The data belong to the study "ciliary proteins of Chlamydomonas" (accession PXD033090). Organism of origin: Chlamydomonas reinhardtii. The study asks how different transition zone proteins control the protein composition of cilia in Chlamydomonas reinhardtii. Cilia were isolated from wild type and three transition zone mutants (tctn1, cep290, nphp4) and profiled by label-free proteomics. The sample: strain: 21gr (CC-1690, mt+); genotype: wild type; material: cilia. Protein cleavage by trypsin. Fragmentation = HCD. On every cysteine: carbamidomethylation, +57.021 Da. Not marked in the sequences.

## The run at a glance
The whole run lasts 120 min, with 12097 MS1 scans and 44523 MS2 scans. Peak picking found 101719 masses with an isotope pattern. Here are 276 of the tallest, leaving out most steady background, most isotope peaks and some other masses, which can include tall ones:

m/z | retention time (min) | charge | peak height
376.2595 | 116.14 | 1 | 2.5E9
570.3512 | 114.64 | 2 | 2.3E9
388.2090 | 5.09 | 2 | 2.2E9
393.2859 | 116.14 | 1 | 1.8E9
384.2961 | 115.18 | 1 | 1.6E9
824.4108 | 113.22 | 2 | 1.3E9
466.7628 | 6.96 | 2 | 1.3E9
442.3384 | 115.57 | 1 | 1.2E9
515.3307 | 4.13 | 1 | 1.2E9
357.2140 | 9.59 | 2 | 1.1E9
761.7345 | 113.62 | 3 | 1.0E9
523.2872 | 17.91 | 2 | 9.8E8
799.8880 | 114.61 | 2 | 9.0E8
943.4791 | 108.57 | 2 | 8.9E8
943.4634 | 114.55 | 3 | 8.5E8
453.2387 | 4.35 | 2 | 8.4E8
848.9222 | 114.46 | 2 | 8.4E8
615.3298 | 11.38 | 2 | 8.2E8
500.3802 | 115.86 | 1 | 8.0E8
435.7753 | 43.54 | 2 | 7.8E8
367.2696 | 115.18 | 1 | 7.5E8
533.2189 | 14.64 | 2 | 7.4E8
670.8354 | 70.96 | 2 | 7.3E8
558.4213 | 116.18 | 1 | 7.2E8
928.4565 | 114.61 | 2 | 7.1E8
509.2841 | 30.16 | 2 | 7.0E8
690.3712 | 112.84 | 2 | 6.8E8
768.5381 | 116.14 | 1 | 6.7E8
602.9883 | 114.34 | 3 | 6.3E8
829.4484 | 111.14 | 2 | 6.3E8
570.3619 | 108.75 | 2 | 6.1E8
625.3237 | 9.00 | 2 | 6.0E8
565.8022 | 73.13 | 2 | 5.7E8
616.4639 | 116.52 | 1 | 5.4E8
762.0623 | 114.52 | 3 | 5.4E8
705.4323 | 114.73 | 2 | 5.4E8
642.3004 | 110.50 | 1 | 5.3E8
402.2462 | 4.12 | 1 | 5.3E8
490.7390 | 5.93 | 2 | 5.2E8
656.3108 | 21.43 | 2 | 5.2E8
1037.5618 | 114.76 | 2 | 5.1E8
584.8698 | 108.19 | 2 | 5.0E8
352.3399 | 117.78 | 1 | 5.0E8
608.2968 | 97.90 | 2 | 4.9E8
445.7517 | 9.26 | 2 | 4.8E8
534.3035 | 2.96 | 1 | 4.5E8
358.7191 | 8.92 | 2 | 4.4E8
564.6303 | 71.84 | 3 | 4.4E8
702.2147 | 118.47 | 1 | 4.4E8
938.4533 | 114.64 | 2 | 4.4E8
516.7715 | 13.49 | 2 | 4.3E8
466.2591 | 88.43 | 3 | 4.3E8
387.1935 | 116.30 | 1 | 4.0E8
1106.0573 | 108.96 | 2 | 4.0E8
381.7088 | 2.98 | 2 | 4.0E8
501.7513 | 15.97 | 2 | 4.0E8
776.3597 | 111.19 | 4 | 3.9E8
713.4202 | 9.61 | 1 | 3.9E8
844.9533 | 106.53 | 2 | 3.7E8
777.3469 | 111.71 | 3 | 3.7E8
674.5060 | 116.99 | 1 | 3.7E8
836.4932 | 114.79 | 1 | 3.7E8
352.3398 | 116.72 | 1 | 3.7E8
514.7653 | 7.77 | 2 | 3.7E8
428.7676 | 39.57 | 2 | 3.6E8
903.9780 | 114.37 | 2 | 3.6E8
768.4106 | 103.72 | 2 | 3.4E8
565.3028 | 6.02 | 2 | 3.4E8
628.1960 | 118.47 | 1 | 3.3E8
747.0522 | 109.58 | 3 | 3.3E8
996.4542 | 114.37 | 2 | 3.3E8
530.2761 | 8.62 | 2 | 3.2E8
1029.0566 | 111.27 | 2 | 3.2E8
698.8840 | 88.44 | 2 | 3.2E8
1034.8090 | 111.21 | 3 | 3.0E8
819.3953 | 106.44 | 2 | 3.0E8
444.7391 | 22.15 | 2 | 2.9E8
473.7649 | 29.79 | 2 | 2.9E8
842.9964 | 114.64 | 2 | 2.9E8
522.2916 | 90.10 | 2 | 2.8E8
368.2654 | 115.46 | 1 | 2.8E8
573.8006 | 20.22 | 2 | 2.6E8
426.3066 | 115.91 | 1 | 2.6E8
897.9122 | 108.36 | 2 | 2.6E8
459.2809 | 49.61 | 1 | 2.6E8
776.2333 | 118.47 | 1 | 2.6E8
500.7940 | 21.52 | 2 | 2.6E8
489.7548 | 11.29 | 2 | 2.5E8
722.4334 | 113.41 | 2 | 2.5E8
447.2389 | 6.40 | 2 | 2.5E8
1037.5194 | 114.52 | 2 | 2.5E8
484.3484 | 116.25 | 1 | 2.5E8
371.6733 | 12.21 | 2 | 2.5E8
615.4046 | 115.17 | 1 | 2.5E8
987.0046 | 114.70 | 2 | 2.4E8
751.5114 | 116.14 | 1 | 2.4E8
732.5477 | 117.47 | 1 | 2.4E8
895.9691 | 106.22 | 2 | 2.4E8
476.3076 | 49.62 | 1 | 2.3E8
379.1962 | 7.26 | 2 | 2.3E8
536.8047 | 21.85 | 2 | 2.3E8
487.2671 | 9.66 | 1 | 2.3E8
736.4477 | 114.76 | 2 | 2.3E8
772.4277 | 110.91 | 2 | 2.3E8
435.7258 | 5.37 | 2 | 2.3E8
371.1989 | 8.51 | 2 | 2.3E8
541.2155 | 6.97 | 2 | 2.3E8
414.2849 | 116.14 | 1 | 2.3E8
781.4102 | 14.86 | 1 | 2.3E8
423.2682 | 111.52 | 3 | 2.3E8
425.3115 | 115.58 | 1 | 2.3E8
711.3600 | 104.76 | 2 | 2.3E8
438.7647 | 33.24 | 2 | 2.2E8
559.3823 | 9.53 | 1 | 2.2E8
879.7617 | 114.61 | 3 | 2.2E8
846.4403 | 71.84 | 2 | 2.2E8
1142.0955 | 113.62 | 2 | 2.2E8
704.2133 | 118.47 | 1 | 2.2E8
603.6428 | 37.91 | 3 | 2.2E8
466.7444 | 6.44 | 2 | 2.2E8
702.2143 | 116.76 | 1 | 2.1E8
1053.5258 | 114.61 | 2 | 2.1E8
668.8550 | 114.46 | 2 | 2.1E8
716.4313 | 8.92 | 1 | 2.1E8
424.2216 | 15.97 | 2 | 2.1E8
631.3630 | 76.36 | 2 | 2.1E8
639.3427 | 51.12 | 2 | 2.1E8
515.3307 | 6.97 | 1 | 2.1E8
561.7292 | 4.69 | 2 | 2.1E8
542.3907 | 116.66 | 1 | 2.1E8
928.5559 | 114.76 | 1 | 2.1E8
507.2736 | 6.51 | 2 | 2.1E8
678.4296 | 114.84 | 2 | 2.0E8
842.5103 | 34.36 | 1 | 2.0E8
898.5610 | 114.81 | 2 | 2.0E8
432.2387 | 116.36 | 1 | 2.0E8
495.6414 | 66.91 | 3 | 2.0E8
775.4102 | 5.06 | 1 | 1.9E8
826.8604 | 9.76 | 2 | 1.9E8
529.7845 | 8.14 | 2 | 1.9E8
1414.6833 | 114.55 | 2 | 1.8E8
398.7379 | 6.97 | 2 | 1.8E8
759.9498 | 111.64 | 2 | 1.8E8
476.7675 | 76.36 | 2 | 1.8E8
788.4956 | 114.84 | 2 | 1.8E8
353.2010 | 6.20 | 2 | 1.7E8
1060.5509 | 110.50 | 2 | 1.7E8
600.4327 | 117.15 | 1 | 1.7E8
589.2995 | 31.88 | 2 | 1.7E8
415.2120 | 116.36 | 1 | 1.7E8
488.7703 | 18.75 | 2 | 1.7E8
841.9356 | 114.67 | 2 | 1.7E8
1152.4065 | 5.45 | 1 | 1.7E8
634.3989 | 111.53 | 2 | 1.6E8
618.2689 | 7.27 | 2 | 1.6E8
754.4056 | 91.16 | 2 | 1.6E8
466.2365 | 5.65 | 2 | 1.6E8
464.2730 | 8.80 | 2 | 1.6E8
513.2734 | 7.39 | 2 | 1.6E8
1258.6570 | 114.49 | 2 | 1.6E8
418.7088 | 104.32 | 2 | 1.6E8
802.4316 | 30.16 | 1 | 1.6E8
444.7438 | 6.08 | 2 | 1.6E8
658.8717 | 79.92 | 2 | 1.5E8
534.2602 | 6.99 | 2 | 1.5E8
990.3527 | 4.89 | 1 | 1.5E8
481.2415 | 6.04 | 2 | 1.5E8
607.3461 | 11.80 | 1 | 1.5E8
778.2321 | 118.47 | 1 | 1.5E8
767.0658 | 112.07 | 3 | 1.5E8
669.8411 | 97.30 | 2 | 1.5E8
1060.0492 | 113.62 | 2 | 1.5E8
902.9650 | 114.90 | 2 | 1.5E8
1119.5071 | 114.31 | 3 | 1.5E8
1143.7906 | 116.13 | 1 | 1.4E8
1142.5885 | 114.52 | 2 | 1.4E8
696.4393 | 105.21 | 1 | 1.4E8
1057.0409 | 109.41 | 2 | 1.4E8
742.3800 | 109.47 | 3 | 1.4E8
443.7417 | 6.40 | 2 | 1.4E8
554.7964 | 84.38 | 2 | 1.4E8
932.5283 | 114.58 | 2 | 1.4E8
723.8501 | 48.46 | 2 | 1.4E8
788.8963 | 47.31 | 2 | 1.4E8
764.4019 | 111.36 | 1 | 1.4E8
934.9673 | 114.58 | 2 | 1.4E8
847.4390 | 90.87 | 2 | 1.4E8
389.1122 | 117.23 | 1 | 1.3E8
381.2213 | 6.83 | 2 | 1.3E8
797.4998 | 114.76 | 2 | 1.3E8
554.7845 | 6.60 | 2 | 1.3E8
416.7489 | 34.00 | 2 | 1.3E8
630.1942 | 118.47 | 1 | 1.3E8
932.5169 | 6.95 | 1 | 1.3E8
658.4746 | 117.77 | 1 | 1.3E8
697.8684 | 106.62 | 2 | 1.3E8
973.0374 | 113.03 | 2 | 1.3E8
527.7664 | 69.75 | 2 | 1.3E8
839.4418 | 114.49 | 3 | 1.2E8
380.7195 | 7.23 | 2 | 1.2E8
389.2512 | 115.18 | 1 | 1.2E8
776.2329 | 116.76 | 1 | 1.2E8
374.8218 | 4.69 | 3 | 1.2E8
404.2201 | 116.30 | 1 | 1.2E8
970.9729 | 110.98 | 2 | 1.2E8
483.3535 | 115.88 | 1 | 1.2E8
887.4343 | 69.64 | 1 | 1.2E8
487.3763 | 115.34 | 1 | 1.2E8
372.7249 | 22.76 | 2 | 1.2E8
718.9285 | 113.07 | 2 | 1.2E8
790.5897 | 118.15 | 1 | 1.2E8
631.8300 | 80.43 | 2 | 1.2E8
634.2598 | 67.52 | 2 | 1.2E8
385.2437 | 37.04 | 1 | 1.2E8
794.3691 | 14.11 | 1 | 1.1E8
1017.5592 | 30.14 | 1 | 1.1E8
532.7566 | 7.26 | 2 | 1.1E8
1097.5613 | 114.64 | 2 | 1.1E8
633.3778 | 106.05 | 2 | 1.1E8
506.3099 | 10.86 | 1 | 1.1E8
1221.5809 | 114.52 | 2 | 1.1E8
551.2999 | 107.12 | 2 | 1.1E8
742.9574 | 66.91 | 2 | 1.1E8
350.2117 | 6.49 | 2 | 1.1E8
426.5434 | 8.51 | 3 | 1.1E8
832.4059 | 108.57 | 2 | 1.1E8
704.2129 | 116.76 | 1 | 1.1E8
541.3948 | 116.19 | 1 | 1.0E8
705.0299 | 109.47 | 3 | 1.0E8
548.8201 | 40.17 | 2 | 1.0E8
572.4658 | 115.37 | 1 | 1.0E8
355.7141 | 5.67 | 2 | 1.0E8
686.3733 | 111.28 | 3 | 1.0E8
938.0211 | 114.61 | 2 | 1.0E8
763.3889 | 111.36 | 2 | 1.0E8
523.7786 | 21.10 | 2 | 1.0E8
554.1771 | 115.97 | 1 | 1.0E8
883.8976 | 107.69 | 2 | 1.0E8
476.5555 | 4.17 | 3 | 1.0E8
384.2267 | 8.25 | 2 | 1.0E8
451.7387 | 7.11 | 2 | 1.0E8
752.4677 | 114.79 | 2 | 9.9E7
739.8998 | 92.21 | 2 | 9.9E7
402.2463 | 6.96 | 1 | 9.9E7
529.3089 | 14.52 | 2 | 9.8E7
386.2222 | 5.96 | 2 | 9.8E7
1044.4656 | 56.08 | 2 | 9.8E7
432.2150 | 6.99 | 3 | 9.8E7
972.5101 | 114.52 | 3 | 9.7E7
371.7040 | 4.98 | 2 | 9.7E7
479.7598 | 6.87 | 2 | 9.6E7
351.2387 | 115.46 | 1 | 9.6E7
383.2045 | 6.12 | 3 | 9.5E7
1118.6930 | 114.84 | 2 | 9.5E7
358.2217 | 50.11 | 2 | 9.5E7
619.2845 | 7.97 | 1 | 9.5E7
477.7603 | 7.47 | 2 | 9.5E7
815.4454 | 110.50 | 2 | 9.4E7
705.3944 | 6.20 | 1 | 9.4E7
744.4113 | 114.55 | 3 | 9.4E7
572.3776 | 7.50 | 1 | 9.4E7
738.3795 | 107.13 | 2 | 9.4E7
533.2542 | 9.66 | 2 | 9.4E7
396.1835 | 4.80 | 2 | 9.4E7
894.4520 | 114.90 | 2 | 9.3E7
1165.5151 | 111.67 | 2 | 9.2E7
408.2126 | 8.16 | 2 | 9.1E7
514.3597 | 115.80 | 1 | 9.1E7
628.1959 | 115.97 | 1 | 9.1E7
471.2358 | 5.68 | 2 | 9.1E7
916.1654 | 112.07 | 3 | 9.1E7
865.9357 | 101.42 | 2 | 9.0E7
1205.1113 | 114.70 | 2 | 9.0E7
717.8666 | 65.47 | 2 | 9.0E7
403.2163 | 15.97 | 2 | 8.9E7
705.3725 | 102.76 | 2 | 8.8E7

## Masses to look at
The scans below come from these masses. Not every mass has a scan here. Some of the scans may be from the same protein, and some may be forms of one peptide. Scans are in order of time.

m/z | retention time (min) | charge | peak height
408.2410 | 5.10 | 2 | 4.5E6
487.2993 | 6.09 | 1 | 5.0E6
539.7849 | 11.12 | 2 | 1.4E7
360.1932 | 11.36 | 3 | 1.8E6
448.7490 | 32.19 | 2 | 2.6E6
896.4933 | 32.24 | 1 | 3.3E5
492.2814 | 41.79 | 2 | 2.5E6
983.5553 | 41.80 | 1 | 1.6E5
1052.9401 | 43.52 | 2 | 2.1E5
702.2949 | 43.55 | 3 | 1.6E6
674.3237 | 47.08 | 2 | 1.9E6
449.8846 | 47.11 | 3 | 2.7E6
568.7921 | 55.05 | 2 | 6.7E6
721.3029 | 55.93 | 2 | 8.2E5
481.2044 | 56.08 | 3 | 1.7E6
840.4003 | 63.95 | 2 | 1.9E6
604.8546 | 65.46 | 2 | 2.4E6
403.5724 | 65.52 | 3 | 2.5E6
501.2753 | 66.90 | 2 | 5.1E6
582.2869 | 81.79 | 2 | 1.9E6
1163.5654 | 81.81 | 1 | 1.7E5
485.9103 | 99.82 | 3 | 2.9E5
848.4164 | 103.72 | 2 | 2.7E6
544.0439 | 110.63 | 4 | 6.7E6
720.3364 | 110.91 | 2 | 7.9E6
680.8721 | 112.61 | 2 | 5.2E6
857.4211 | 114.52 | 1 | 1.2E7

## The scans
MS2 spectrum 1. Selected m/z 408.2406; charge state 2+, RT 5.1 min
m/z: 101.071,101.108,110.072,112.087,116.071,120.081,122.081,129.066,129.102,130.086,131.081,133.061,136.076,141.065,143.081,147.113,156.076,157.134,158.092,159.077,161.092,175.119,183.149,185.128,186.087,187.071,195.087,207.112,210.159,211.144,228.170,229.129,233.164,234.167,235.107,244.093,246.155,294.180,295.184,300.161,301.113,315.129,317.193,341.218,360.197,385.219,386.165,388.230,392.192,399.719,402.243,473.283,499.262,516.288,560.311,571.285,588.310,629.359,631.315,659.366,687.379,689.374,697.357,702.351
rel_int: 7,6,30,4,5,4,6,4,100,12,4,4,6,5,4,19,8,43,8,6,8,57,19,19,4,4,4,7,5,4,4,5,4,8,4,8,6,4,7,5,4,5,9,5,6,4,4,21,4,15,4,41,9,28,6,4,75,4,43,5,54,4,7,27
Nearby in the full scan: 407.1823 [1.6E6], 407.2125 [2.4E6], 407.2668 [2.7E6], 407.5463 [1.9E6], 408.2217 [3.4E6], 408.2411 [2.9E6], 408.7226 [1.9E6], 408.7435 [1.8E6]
Candidate: KVDANLR - 99%
Marked peaks:
  175.119 y1 +R
  402.243 y3 +NL
  473.283 y4 +A
  588.310 y5 +D
  687.379 y6 +V
  228.170 b2 +KV
  158.092 y1-NH3
  385.219 y3-NH3
  571.285 y5-NH3
  210.159 b2-H2O
  211.144 b2-NH3
  101.108 a1
  301.113 internal DAN
  112.087 imm(R-NH3)

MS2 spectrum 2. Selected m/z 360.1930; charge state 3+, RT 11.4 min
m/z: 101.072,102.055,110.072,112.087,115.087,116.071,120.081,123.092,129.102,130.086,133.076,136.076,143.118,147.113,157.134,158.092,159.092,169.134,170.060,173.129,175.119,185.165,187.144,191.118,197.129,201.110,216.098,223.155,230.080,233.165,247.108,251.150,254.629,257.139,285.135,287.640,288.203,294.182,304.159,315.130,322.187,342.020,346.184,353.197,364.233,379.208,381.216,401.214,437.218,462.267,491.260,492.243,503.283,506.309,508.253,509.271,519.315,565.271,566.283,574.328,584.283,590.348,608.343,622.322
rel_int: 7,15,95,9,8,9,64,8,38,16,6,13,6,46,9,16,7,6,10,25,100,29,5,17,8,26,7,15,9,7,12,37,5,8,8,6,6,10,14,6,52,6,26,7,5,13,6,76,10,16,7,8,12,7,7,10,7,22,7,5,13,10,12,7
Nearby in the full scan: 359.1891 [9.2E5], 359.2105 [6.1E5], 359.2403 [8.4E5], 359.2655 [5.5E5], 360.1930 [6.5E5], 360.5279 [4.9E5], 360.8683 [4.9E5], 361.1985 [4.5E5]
Candidate: HLQEGLPER - 99%
Marked peaks:
  175.119 y1 +R
  304.159 y2 +E
  401.214 y3 +P
  201.110 y3++
  251.150 b2 +HL
  379.208 b3 +Q
  508.253 b4 +E
  254.629 b4++
  565.271 b5 +G
  158.092 y1-NH3
  223.155 a2
  315.130 internal QEG
  101.072 imm(Q)
  102.055 imm(E)
  110.072 imm(H)
  112.087 imm(R-NH3)

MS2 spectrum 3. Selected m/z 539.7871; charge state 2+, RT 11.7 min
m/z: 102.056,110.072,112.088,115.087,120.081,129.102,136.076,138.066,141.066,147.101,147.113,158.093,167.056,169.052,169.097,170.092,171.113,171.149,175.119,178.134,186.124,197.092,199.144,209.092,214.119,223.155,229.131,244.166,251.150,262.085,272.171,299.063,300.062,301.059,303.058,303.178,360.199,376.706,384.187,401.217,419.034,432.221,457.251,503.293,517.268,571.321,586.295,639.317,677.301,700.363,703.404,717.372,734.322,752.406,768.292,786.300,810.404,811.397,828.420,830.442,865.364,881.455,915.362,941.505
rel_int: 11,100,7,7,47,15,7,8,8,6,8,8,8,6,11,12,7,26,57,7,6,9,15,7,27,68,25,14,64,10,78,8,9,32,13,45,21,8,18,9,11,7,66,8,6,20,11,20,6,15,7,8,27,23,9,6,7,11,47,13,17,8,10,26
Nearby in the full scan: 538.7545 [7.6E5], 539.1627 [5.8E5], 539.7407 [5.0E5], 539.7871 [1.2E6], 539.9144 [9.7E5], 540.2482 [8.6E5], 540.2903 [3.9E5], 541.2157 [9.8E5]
Same neutral mass as scan 2, in a different charge state and at about the same time. Shared peaks include scan 2's b2, y1 and y3.
Candidate: HLQEGLPER - 99%
Marked peaks:
  175.119 y1 +R
  401.217 y3 +PE
  571.321 y5 +GL
  700.363 y6 +E
  828.420 y7 +Q
  941.505 y8 +L
  251.150 b2 +HL
  158.093 y1-NH3
  384.187 y3-NH3
  810.404 y7-H2O
  811.397 y7-NH3
  223.155 a2
  102.056 imm(E)
  110.072 imm(H)
  112.088 imm(R-NH3)

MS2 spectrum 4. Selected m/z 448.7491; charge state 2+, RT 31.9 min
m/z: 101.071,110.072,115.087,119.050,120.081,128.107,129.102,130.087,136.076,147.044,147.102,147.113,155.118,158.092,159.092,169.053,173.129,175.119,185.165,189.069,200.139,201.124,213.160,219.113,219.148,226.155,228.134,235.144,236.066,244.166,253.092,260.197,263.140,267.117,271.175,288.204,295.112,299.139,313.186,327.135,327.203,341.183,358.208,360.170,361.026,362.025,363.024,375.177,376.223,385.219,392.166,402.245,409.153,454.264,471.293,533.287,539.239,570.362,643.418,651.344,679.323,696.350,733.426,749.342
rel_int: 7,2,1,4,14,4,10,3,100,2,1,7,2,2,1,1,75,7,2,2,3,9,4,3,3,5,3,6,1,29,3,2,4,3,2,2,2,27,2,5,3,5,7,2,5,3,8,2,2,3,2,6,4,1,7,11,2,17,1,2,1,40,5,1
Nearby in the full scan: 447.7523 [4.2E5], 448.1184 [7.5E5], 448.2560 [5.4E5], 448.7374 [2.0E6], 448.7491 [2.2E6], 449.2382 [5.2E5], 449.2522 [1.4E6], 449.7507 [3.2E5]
Candidate: YYVLNPK - 99%
Marked peaks:
  147.113 y1 +K
  244.166 y2 +P
  358.208 y3 +N
  471.293 y4 +L
  570.362 y5 +V
  733.426 y6 +Y
  327.135 b2 +YY
  129.102 y1-H2O
  130.087 y1-NH3
  226.155 y2-H2O
  341.183 y3-NH3
  454.264 y4-NH3
  299.139 a2
  185.165 internal VL-CO
  200.139 internal LN-CO
  213.160 internal VL
  228.134 internal LN
  235.144 internal YV-CO
  263.140 internal YV
  327.203 internal VLN
  376.223 internal YVL
  136.076 imm(Y)

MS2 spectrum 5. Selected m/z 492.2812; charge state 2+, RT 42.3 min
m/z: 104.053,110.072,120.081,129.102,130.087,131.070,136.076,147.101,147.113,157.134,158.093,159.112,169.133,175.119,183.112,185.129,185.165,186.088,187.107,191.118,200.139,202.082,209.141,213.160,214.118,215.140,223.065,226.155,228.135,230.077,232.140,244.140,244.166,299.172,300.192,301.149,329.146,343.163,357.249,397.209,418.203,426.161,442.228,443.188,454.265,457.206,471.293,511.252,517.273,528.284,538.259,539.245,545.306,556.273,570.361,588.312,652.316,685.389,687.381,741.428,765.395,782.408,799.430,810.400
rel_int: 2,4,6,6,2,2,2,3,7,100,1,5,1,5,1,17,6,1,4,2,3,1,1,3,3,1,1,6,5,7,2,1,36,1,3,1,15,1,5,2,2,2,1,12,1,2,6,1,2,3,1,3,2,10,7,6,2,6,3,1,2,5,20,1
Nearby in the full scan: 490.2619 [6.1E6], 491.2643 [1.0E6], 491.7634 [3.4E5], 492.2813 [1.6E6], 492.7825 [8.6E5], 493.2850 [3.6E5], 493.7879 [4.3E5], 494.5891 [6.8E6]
Candidate: AINDVNLPK - 99%
Marked peaks:
  147.113 y1 +K
  244.166 y2 +P
  357.249 y3 +L
  471.293 y4 +N
  570.361 y5 +V
  685.389 y6 +D
  799.430 y7 +N
  185.129 b2 +AI
  299.172 b3 +N
  129.102 y1-H2O
  130.087 y1-NH3
  226.155 y2-H2O
  454.265 y4-NH3
  782.408 y7-NH3
  157.134 a2
  200.139 internal IN-CO
  202.082 internal ND-CO
  214.118 internal VN
  228.135 internal IN
  230.077 internal ND
  329.146 internal NDV
  343.163 internal IND
  442.228 internal INDV
  443.188 internal NDVN

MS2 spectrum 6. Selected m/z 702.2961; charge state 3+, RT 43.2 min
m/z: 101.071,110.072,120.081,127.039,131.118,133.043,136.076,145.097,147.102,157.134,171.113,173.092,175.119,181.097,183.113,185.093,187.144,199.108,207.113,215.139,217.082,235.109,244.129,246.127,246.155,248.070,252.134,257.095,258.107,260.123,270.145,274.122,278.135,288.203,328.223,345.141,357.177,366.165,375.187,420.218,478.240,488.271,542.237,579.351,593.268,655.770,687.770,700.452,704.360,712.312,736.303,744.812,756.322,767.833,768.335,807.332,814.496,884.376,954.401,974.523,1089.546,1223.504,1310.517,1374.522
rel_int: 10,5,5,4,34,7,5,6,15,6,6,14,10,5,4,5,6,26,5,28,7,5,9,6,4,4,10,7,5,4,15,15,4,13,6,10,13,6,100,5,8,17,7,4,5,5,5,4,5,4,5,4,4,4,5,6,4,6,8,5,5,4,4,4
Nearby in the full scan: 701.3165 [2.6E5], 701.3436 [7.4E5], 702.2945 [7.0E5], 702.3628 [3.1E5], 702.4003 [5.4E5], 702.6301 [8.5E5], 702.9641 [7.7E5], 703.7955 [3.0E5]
Candidate: LCSEQLSSQDHYDYGM(+15.99)R - 90%
Marked peaks:
  175.119 y1 +R
  542.237 y4 +YGM(+15.99)
  1374.522 y11
  687.770 y11++
  274.122 b2 +LC
  478.240 y4-CH4SO
  593.268 y5-CH4SO
  1223.504 y10-CH4SO
  655.770 y11-CH4SO++
  246.127 a2
  101.071 imm(Q)
  110.072 imm(H)
  133.043 imm(C(cam))
  136.076 imm(Y)

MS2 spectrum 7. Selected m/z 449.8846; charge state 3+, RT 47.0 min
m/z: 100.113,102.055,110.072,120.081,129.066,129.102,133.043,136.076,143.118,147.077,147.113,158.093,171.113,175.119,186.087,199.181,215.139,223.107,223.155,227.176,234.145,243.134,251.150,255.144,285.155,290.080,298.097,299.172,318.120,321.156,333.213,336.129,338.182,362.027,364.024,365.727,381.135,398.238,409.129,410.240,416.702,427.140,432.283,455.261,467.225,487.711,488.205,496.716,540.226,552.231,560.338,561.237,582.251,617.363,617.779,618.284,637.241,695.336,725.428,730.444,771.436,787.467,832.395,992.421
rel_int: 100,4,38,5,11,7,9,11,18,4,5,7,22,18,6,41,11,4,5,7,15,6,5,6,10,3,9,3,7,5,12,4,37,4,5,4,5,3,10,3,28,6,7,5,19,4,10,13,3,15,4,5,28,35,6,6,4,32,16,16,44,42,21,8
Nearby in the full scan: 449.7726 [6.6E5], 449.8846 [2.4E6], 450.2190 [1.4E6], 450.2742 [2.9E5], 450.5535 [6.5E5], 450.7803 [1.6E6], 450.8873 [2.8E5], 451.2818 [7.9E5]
Candidate: LLECHLDEYR - 99%
Marked peaks:
  175.119 y1 +R
  338.182 y2 +Y
  467.225 y3 +E
  582.251 y4 +D
  695.336 y5 +L
  832.395 y6 +H
  416.702 y6++
  992.421 y7 +C
  496.716 y7++
  561.237 y8++ +E
  617.779 y9++ +L
  227.176 b2 +LL
  158.093 y1-NH3
  321.156 y2-NH3
  487.711 y7-H2O++
  488.205 y7-NH3++
  552.231 y8-H2O++
  199.181 a2
  215.139 internal LE-CO
  223.155 internal HL-CO
  243.134 internal LE
  251.150 internal HL
  290.080 internal EC
  298.097 internal CH
  409.129 internal ECH-H2O
  427.140 internal ECH
  540.226 internal LECH
  102.055 imm(E)
  110.072 imm(H)
  133.043 imm(C(cam))
  136.076 imm(Y)
  618.284 y9++ M+1

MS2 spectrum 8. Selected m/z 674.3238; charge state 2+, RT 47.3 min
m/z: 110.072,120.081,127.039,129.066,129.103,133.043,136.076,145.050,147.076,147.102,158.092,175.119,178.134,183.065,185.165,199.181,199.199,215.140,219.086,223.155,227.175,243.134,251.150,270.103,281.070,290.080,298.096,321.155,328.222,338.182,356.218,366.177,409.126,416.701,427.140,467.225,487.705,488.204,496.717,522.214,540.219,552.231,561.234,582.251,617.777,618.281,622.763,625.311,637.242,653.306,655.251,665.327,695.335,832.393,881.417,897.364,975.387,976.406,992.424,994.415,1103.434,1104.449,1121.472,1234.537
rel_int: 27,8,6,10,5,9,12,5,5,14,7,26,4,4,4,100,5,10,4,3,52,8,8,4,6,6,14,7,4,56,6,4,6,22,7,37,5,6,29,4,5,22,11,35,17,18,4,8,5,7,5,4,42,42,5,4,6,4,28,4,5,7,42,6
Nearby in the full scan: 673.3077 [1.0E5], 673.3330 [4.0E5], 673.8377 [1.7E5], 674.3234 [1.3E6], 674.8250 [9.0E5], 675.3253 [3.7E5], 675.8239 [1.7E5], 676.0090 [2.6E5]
Same neutral mass as scan 7, in a different charge state and at about the same time. The peaks in common include scan 7's y4, y5, y6, y6++, y7, y7++, y8++ and y9++.
Candidate: LLECHLDEYR - 99%
Marked peaks:
  175.119 y1 +R
  338.182 y2 +Y
  467.225 y3 +E
  582.251 y4 +D
  695.335 y5 +L
  832.393 y6 +H
  416.701 y6++
  992.424 y7 +C
  496.717 y7++
  1121.472 y8 +E
  561.234 y8++
  617.777 y9++ +L
  227.175 b2 +LL
  356.218 b3 +E
  653.306 b5 +CH
  881.417 b7 +LD
  158.092 y1-NH3
  321.155 y2-NH3
  487.705 y7-H2O++
  488.204 y7-NH3++
  1104.449 y8-NH3
  552.231 y8-H2O++
  199.181 a2
  328.222 a3
  625.311 a5
  215.140 internal LE-CO
  223.155 internal HL-CO
  243.134 internal LE
  251.150 internal HL
  270.103 internal CH-CO
  290.080 internal EC
  298.096 internal CH
  366.177 internal HLD
  409.126 internal ECH-H2O
  427.140 internal ECH
  540.219 internal LECH
  110.072 imm(H)
  133.043 imm(C(cam))
  136.076 imm(Y)
  618.281 y9++ M+1

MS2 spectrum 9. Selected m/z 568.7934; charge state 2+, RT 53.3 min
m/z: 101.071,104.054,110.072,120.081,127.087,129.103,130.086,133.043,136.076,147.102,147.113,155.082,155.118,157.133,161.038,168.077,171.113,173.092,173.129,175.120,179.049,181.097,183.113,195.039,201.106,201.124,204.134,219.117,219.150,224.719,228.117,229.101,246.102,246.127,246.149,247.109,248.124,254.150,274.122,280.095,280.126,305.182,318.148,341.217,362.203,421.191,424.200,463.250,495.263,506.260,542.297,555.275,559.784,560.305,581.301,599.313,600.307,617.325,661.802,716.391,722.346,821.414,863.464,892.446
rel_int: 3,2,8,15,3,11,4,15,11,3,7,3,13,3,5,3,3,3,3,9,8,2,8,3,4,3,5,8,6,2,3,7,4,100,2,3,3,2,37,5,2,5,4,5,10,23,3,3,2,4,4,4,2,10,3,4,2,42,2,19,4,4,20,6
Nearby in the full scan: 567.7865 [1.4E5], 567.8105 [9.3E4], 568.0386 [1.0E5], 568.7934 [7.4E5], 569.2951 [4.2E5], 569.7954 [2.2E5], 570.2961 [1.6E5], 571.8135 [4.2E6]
Candidate: CLFVGPTGTGK - 99%
Marked peaks:
  147.113 y1 +K
  204.134 y2 +G
  305.182 y3 +T
  362.203 y4 +G
  463.250 y5 +T
  560.305 y6 +P
  617.325 y7 +G
  716.391 y8 +V
  863.464 y9 +F
  274.122 b2 +CL
  421.191 b3 +F
  129.103 y1-H2O
  130.086 y1-NH3
  542.297 y6-H2O
  599.313 y7-H2O
  133.043 a1
  246.127 a2
  559.784 p-H2O++
  127.087 internal GP-CO
  155.082 internal GP
  254.150 internal VGP
  120.081 imm(F)

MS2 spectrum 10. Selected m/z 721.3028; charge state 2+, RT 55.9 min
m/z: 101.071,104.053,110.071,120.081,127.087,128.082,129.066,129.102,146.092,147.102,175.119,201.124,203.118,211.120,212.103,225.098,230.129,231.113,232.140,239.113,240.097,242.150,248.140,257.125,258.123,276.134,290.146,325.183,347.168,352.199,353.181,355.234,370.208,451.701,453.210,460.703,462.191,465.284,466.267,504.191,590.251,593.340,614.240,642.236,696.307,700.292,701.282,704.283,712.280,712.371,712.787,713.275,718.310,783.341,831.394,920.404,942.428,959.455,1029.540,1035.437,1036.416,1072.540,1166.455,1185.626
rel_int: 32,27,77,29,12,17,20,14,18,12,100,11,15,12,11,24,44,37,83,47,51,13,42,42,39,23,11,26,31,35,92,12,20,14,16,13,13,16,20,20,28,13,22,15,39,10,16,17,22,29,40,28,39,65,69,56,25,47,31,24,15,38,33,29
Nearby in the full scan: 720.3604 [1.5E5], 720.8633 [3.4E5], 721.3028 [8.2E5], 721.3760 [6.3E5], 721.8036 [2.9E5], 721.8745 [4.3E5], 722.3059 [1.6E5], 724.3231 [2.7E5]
Candidate: QFMDHSGWYDR - 99%
Marked peaks:
  175.119 y1 +R
  290.146 y2 +D
  453.210 y3 +Y
  696.307 y5 +GW
  783.341 y6 +S
  920.404 y7 +H
  460.703 y7++
  1035.437 y8 +D
  1166.455 y9 +M
  276.134 b2 +QF
  451.701 y7-H2O++
  258.123 b2-H2O
  504.191 b4-H2O
  642.236 b5-NH3
  101.071 a1
  248.140 a2
  712.787 p-NH3++
  104.053 imm(M)
  110.071 imm(H)
  120.081 imm(F)
Probably co-isolated: QQLLQLQQDDGR, 2+, precursor 721.37. Ions: y2 232.140, b2 257.125, y3 347.168, b3 370.208, y4 462.191, y5 590.251, y6 718.310, y7 831.394, y8 959.455, y9 1072.540, y10 1185.626

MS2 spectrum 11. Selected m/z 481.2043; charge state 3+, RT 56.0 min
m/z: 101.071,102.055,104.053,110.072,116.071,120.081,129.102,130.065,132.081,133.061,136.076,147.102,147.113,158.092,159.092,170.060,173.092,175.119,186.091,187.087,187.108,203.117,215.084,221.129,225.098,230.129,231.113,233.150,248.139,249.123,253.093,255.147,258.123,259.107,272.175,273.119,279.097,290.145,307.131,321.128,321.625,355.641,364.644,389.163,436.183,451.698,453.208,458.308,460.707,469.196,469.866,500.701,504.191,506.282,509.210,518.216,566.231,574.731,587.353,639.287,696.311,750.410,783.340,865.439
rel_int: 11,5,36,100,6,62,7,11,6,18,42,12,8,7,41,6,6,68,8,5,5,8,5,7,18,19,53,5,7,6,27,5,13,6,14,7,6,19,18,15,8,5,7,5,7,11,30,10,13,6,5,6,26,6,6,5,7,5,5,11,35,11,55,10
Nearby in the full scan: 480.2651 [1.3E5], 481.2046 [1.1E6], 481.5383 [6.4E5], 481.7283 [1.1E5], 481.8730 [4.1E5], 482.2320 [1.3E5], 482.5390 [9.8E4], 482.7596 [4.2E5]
Same neutral mass as scan 10, at another charge and at about the same time. Recurring here: scan 10's y1, y2, y3, y5, y6 and y7++.
Candidate: QFMDHSGWYDR - 99%
Marked peaks:
  175.119 y1 +R
  290.145 y2 +D
  453.208 y3 +Y
  639.287 y4 +W
  696.311 y5 +G
  783.340 y6 +S
  460.707 y7++ +H
  518.216 y8++ +D
  158.092 y1-NH3
  273.119 y2-NH3
  436.183 y3-NH3
  451.698 y7-H2O++
  509.210 y8-H2O++
  574.731 y9-H2O++
  258.123 b2-H2O
  259.107 b2-NH3
  389.163 b3-H2O
  504.191 b4-H2O
  321.128 b5-H2O++
  364.644 b6-H2O++
  101.071 a1
  248.139 a2
  225.098 internal HS
  253.093 internal DH
  279.097 internal YD
  104.053 imm(M)
  110.072 imm(H)
  120.081 imm(F)
  136.076 imm(Y)
  159.092 imm(W)

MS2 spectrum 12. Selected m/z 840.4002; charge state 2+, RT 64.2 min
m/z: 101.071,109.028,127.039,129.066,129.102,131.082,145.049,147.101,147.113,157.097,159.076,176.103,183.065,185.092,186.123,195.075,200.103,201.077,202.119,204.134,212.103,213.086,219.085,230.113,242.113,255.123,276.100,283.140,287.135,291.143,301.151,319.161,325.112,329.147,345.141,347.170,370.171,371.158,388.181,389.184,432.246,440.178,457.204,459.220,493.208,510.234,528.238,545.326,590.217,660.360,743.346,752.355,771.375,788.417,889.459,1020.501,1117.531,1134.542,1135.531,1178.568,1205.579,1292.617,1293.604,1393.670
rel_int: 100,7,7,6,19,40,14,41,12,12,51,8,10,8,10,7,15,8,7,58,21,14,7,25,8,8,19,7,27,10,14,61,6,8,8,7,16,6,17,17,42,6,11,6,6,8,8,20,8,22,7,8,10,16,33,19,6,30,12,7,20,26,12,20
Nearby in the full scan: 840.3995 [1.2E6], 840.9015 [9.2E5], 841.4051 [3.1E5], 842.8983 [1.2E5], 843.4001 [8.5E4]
Candidate: SAQTSANMTQDIIDGK - 99%
Marked peaks:
  147.113 y1 +K
  204.134 y2 +G
  319.161 y3 +D
  432.246 y4 +I
  545.326 y5 +I
  660.360 y6 +D
  788.417 y7 +Q
  889.459 y8 +T
  1020.501 y9 +M
  1134.542 y10 +N
  1205.579 y11 +A
  1292.617 y12 +S
  1393.670 y13 +T
  159.076 b2 +SA
  287.135 b3 +Q
  388.181 b4 +T
  129.102 y1-H2O
  186.123 y2-H2O
  301.151 y3-H2O
  771.375 y7-NH3
  1117.531 y10-NH3
  752.355 y14-H2O++
  370.171 b4-H2O
  371.158 b4-NH3
  457.204 b5-H2O
  528.238 b6-H2O
  131.082 a2
  200.103 internal AQ
  202.119 internal QT-CO
  212.103 internal QT-H2O
  230.113 internal QT
  345.141 internal TQD
  101.071 imm(Q)

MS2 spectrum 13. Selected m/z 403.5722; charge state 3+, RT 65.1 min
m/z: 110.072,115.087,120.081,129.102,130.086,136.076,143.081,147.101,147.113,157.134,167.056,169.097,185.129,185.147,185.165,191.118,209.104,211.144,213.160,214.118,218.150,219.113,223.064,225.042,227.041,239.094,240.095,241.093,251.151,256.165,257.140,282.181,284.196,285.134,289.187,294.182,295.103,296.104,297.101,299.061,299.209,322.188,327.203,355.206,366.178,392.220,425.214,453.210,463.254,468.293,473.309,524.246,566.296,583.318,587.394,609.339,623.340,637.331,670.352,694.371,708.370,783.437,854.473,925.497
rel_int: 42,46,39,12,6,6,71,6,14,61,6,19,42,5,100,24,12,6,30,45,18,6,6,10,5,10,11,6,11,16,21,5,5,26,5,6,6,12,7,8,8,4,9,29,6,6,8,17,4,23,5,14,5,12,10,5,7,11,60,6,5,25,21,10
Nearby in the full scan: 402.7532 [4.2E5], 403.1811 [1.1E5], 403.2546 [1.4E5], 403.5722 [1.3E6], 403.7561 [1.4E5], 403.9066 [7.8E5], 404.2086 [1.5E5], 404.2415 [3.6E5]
Candidate: VLAAALSDLHAK - 99%
Marked peaks:
  147.113 y1 +K
  218.150 y2 +A
  355.206 y3 +H
  468.293 y4 +L
  583.318 y5 +D
  670.352 y6 +S
  783.437 y7 +L
  392.220 y7++
  854.473 y8 +A
  463.254 y9++ +A
  213.160 b2 +VL
  284.196 b3 +A
  129.102 y1-H2O
  130.086 y1-NH3
  566.296 y5-NH3
  185.165 a2
  214.118 internal AAA
  256.165 internal LAA
  322.188 internal LHA
  327.203 internal LAAA
  366.178 internal DLH
  453.210 internal SDLH
  110.072 imm(H)

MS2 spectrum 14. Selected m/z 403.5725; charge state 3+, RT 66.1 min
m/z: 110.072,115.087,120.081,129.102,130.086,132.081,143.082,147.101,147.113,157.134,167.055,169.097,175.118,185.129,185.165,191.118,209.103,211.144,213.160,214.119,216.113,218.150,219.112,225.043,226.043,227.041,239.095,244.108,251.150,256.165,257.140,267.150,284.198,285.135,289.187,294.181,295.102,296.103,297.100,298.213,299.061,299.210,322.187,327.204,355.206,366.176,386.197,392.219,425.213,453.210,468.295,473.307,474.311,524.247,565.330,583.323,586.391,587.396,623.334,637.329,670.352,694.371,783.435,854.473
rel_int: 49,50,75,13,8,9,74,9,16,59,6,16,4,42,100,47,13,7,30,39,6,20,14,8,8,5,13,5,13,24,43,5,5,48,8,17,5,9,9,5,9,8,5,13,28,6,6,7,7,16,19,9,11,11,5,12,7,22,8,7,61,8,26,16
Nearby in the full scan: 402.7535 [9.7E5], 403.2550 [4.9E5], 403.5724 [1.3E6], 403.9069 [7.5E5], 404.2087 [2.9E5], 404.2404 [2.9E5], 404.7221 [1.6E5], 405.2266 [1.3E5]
Same precursor as scan 13. The peaks in common include that scan's y2, y3, y4, y5, y6, y7, y7++ and y8.
Candidate: VLAAALSDLHAK - 99%
Marked peaks:
  147.113 y1 +K
  218.150 y2 +A
  355.206 y3 +H
  468.295 y4 +L
  583.323 y5 +D
  670.352 y6 +S
  783.435 y7 +L
  392.219 y7++
  854.473 y8 +A
  213.160 b2 +VL
  284.198 b3 +A
  129.102 y1-H2O
  130.086 y1-NH3
  185.165 a2
  214.119 internal AAA
  256.165 internal LAA
  322.187 internal LHA
  327.204 internal LAAA
  366.176 internal DLH
  453.210 internal SDLH
  110.072 imm(H)

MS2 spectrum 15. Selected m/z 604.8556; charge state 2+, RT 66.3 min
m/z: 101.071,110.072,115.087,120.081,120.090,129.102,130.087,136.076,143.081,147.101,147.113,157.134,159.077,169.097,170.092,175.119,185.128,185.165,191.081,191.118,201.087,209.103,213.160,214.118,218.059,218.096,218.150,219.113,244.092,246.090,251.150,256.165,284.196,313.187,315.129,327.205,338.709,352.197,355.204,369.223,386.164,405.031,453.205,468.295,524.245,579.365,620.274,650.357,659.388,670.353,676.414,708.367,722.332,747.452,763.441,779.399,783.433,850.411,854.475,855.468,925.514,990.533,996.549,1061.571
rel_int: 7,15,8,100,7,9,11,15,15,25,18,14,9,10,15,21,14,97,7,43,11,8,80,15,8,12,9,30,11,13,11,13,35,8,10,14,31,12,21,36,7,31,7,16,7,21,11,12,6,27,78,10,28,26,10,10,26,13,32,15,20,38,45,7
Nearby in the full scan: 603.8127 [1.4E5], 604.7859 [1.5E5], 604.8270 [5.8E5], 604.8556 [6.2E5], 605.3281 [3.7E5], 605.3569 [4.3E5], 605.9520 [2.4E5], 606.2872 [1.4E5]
The same neutral mass as scan 14, in a different charge state and at about the same time. The peaks in common include that scan's b2, b3, y1, y2, y4, y6, y7 and y8.
Candidate: VLAAALSDLHAK - 99%
Marked peaks:
  147.113 y1 +K
  218.150 y2 +A
  468.295 y4 +LH
  670.353 y6 +SD
  783.433 y7 +L
  854.475 y8 +A
  925.514 y9 +A
  996.549 y10 +A
  213.160 b2 +VL
  284.196 b3 +A
  129.102 y1-H2O
  130.087 y1-NH3
  185.165 a2
  214.118 internal AAA
  256.165 internal LAA
  327.205 internal LAAA
  110.072 imm(H)
Probably co-isolated: FAGGEAPPLPPR, 2+, precursor 604.83. Ions: y1 175.119, b2 219.113, y3 369.223, y5 579.365, y6 676.414, y7 747.452, y10 990.533, y11 1061.571

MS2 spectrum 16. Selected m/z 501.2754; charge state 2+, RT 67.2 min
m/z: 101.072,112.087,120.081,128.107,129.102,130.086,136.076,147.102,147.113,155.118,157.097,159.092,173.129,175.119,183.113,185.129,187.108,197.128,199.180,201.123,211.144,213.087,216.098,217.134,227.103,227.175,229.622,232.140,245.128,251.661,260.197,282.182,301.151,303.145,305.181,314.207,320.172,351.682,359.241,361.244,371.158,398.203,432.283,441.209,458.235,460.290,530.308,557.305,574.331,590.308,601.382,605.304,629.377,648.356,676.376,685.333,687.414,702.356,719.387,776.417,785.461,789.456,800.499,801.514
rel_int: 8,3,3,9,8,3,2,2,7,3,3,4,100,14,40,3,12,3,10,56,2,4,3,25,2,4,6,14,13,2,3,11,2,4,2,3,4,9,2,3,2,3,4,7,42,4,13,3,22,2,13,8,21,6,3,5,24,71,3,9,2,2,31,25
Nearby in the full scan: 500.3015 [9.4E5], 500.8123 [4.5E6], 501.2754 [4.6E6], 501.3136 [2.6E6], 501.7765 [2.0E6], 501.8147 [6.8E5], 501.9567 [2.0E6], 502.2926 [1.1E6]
Candidate: VTVPFPEGR - 99%
Marked peaks:
  175.119 y1 +R
  232.140 y2 +G
  458.235 y4 +PE
  229.622 y4++
  605.304 y5 +F
  702.356 y6 +P
  351.682 y6++
  201.123 b2 +VT
  441.209 y4-NH3
  685.333 y6-NH3
  183.113 b2-H2O
  282.182 b3-H2O
  173.129 a2
  197.128 internal VP
  217.134 internal PF-CO
  227.103 internal PE
  245.128 internal PF
  112.087 imm(R-NH3)
  120.081 imm(F)
Probably co-isolated: TVILNTLAR, 2+, precursor 500.81. Ions: b3 314.207, y3 359.241, y4 460.290, y5 574.331, y6 687.414, y7 800.499

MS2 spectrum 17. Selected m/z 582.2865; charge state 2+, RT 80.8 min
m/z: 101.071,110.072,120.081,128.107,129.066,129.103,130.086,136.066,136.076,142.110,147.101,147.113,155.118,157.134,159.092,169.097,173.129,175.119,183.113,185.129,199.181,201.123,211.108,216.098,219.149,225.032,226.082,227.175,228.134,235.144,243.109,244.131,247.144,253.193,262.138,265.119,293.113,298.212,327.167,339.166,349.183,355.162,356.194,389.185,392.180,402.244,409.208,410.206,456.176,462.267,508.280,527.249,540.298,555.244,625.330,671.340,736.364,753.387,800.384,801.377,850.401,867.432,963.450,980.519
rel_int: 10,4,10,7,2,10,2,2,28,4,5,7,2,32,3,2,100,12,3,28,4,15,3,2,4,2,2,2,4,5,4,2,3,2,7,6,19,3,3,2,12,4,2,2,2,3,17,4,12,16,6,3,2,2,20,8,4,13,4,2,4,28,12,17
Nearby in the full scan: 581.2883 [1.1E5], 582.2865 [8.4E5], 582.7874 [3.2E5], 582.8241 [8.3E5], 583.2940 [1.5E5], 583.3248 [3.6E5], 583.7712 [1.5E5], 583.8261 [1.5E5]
Candidate: TVYEYVFDK - 99%
Marked peaks:
  147.113 y1 +K
  262.138 y2 +D
  409.208 y3 +F
  508.280 y4 +V
  671.340 y5 +Y
  800.384 y6 +E
  963.450 y7 +Y
  201.123 b2 +TV
  129.103 y1-H2O
  130.086 y1-NH3
  244.131 y2-H2O
  392.180 y3-NH3
  327.167 y5-H2O++
  183.113 b2-H2O
  173.129 a2
  219.149 internal VF-CO
  247.144 internal VF
  265.119 internal YE-CO
  293.113 internal YE
  410.206 internal YVF
  456.176 internal YEY
  555.244 internal VYEY
  120.081 imm(F)
  136.076 imm(Y)
Probably co-isolated: ALLNQYLSSR, 2+, precursor 582.82. Ions: y1 175.119, b2 185.129, b3 298.212, y3 349.183, y4 462.267, y5 625.330, y6 753.387, y7 867.432, y8 980.519

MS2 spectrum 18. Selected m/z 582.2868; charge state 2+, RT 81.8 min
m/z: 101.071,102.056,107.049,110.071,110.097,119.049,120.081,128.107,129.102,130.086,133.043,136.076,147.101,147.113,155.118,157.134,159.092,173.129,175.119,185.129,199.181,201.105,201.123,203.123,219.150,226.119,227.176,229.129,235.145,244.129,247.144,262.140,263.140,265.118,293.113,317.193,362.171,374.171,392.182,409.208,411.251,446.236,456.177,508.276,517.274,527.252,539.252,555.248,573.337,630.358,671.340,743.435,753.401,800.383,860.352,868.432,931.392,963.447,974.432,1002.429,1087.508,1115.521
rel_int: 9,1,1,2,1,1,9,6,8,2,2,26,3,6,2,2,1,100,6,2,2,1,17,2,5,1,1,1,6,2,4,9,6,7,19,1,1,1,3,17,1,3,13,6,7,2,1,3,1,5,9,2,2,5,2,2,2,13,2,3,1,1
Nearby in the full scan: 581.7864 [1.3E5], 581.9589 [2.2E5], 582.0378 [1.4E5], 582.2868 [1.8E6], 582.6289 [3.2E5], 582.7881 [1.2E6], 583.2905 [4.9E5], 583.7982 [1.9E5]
The same precursor as scan 17. The peaks in common include scan 17's b2, y1, y2, y3, y4, y5, y6 and y7.
Candidate: TVYEYVFDK - 99%
Marked peaks:
  147.113 y1 +K
  262.140 y2 +D
  409.208 y3 +F
  508.276 y4 +V
  671.340 y5 +Y
  800.383 y6 +E
  963.447 y7 +Y
  201.123 b2 +TV
  129.102 y1-H2O
  130.086 y1-NH3
  244.129 y2-H2O
  392.182 y3-NH3
  173.129 a2
  219.150 internal VF-CO
  235.145 internal VY-CO
  247.144 internal VF
  263.140 internal VY
  265.118 internal YE-CO
  293.113 internal YE
  362.171 internal VFD
  456.177 internal YEY
  539.252 internal EYVF
  555.248 internal VYEY
  102.056 imm(E)
  120.081 imm(F)
  136.076 imm(Y)

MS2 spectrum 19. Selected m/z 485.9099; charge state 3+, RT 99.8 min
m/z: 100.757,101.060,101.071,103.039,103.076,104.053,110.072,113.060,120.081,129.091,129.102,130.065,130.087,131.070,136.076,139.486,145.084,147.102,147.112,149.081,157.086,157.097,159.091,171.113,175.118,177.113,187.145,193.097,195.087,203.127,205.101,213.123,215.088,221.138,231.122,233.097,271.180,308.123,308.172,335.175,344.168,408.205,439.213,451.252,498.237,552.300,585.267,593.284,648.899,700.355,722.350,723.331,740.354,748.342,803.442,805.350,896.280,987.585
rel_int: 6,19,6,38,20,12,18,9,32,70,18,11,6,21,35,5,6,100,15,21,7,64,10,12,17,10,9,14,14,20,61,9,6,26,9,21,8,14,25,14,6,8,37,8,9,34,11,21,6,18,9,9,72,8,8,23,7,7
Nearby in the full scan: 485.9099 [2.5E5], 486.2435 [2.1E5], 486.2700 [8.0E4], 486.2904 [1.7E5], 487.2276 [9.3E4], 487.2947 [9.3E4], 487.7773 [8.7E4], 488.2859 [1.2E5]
Candidate: HGLMLVGYSYGMK - 99%
Marked peaks:
  147.112 y1 +K
  335.175 y3 +GM
  498.237 y4 +Y
  585.267 y5 +S
  748.342 y6 +Y
  805.350 y7 +G
  195.087 b2 +HG
  308.172 b3 +L
  439.213 b4 +M
  552.300 b5 +L
  129.102 y1-H2O
  130.087 y1-NH3
  308.123 internal GYS
  104.053 imm(M)
  110.072 imm(H)
  136.076 imm(Y)

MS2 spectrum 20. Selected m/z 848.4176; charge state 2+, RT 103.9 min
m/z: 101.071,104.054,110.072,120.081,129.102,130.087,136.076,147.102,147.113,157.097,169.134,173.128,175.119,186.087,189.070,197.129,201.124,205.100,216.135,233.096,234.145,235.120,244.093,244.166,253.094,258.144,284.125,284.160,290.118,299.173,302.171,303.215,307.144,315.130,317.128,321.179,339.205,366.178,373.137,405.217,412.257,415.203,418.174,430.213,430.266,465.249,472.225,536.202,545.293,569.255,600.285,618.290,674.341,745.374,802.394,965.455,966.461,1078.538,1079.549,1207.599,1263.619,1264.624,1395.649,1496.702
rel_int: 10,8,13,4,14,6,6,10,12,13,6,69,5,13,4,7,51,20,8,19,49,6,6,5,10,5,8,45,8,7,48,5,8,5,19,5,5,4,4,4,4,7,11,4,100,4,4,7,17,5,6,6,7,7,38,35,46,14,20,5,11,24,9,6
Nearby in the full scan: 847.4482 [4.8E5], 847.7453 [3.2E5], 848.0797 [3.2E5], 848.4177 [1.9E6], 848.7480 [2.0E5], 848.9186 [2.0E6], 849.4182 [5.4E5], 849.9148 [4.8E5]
Candidate: SITMGQLYGAEDPVSK - 99%
Marked peaks:
  147.113 y1 +K
  234.145 y2 +S
  430.266 y4 +PV
  545.293 y5 +D
  674.341 y6 +E
  745.374 y7 +A
  802.394 y8 +G
  965.455 y9 +Y
  1078.538 y10 +L
  1263.619 y12 +GQ
  201.124 b2 +SI
  302.171 b3 +T
  618.290 b6 +MGQ
  129.102 y1-H2O
  130.087 y1-NH3
  216.135 y2-H2O
  412.257 y4-H2O
  284.160 b3-H2O
  415.203 b4-H2O
  472.225 b5-H2O
  600.285 b6-H2O
  173.128 a2
  169.134 internal PV-CO
  186.087 internal GQ
  189.070 internal MG
  197.129 internal PV
  205.100 internal TM-CO
  233.096 internal TM
  290.118 internal TMG
  299.173 internal GQL
  317.128 internal MGQ
  373.137 internal GAED
  418.174 internal TMGQ
  430.213 internal MGQL
  101.071 imm(Q)
  104.054 imm(M)
  136.076 imm(Y)

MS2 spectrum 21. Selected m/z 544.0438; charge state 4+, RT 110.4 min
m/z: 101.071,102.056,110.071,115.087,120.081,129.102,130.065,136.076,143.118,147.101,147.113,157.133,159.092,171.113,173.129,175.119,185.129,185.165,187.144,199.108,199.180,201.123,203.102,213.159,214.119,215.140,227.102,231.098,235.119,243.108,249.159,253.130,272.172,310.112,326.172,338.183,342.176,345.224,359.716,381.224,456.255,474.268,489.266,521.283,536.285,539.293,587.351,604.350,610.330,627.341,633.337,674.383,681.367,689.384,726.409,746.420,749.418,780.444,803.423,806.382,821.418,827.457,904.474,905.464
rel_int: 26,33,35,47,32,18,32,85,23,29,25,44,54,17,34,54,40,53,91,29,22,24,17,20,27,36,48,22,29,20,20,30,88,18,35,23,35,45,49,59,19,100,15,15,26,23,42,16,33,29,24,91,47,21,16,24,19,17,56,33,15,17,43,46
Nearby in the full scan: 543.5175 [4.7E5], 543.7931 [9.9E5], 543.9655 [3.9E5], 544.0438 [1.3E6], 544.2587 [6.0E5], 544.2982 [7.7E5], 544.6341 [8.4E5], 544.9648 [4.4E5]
Candidate: LLGHDPLPEVASYVAAGTPHK at M+1 - 90%
Marked peaks:
  147.113 y1 +K
  381.224 y3 +PH
  539.293 y5 +GT
  610.330 y6 +A
  681.367 y7 +A
  536.285 b5
  633.337 b6 +P
  746.420 b7 +L
  129.102 y1-H2O
  521.283 y5-H2O
  199.180 a2
  102.056 imm(E)
  110.071 imm(H)
  136.076 imm(Y)

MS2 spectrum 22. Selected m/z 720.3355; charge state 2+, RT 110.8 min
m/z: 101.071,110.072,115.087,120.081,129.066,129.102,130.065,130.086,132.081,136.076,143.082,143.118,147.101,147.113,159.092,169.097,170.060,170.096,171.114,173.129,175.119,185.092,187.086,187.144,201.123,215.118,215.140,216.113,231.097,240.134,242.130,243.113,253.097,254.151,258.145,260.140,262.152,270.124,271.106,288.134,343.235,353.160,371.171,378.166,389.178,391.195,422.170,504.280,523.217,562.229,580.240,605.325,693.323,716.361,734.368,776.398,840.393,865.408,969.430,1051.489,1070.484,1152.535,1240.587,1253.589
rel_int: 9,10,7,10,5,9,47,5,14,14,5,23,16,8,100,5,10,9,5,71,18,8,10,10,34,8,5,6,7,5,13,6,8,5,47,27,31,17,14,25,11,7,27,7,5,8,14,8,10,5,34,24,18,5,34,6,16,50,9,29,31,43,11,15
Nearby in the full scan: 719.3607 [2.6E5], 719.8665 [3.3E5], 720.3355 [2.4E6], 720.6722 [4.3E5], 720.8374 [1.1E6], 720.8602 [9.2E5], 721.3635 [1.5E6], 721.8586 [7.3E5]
Candidate: WTTWMETIESR - 99%
Marked peaks:
  175.119 y1 +R
  262.152 y2 +S
  391.195 y3 +E
  504.280 y4 +I
  605.325 y5 +T
  734.368 y6 +E
  865.408 y7 +M
  1051.489 y8 +W
  1152.535 y9 +T
  1253.589 y10 +T
  288.134 b2 +WT
  389.178 b3 +T
  716.361 y6-H2O
  270.124 b2-H2O
  371.171 b3-H2O
  260.140 a2
  187.144 internal TI-CO
  215.140 internal TI
  231.097 internal ET
  159.092 imm(W)

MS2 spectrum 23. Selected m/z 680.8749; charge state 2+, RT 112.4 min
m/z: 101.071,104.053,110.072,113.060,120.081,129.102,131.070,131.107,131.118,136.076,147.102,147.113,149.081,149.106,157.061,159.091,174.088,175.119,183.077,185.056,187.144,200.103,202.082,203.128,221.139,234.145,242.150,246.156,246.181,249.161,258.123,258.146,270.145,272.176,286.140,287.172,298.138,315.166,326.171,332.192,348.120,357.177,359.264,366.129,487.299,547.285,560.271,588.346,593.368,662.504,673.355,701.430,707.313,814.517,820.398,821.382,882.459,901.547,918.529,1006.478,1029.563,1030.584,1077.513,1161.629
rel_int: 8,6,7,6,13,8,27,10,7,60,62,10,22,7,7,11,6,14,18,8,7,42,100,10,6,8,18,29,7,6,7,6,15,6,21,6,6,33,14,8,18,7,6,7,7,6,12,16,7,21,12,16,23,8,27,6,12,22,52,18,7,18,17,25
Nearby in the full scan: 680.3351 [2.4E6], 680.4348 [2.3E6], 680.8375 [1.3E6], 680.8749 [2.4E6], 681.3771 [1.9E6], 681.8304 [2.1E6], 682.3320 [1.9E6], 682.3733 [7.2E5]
Candidate: SNLQPLDSFIVK - 90%
Marked peaks:
  147.113 y1 +K
  246.181 y2 +V
  359.264 y3 +I
  593.368 y5 +SF
  918.529 y8 +PLD
  202.082 b2 +SN
  315.166 b3 +L
  129.102 y1-H2O
  1029.563 y9-NH3
  185.056 b2-NH3
  298.138 b3-NH3
  174.088 a2
  287.172 a3
  326.171 internal PLD
  560.271 internal PLDSF
  673.355 internal PLDSFI
  101.071 imm(Q)
  120.081 imm(F)

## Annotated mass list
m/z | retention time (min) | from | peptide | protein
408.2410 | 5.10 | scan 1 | KVDANLR | Dynein axonemal heavy chain 7 (A0A2K3E486)
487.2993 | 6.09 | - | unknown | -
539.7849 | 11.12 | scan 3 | HLQEGLPER | Dynein axonemal heavy chain 7 (A0A2K3E486)
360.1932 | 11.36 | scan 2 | HLQEGLPER | Dynein axonemal heavy chain 7 (A0A2K3E486)
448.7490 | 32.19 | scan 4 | YYVLNPK | Dynein axonemal heavy chain 7 (A0A2K3E486)
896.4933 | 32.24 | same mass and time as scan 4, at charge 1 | YYVLNPK | Dynein axonemal heavy chain 7 (A0A2K3E486)
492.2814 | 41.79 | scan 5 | AINDVNLPK | Dynein axonemal heavy chain 7 (A0A2K3E486)
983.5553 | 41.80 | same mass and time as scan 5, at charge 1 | AINDVNLPK | Dynein axonemal heavy chain 7 (A0A2K3E486)
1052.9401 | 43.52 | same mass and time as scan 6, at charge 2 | LCSEQLSSQDHYDYGM(+15.99)R | Dynein axonemal heavy chain 7 (A0A2K3E486)
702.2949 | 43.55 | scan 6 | LCSEQLSSQDHYDYGM(+15.99)R | Dynein axonemal heavy chain 7 (A0A2K3E486)
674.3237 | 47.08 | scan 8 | LLECHLDEYR | Dynein axonemal heavy chain 7 (A0A2K3E486)
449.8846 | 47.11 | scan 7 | LLECHLDEYR | Dynein axonemal heavy chain 7 (A0A2K3E486)
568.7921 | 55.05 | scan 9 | CLFVGPTGTGK | Dynein axonemal heavy chain 7 (A0A2K3E486)
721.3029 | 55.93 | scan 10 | QFMDHSGWYDR | Dynein axonemal heavy chain 7 (A0A2K3E486)
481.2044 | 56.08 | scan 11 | QFMDHSGWYDR | Dynein axonemal heavy chain 7 (A0A2K3E486)
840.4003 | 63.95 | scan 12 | SAQTSANMTQDIIDGK | Dynein axonemal heavy chain 7 (A0A2K3E486)
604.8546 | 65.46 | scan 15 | VLAAALSDLHAK | Dynein axonemal heavy chain 7 (A0A2K3E486)
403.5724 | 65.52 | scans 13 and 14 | VLAAALSDLHAK | Dynein axonemal heavy chain 7 (A0A2K3E486)
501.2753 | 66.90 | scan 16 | VTVPFPEGR | Dynein axonemal heavy chain 7 (A0A2K3E486)
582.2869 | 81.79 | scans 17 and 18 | TVYEYVFDK | Dynein axonemal heavy chain 7 (A0A2K3E486)
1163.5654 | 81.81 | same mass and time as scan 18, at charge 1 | TVYEYVFDK | Dynein axonemal heavy chain 7 (A0A2K3E486)
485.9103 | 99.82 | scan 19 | HGLMLVGYSYGMK | Dynein axonemal heavy chain 7 (A0A2K3E486)
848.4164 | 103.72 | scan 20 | SITMGQLYGAEDPVSK | Dynein axonemal heavy chain 7 (A0A2K3E486)
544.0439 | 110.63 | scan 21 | LLGHDPLPEVASYVAAGTPHK at M+1 | Dynein axonemal heavy chain 7 (A0A2K3E486)
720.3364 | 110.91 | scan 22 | WTTWMETIESR | Dynein axonemal heavy chain 7 (A0A2K3E486)
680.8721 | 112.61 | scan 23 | SNLQPLDSFIVK | Dynein axonemal heavy chain 7 (A0A2K3E486)
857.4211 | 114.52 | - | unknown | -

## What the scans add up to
- Scans 1, 2, 3, 4, 5, 6, 7, 8, 9, 10, 11, 12, 13, 14, 15, 16, 17, 18, 19, 20, 21, 22 and 23: 17 peptides of Dynein axonemal heavy chain 7 (CHLRE_02g141606v5, A0A2K3E486). These scans cover residues 1617-1633, 1661-1669, 1710-1721, 1733-1745, 1751-1762, 1772-1794, 1949-1958, 2007-2013, 2015-2053, 2058-2068, 2103-2113, 2120-2128, 2137-2152 and 2195-2205 of its 4152 residues.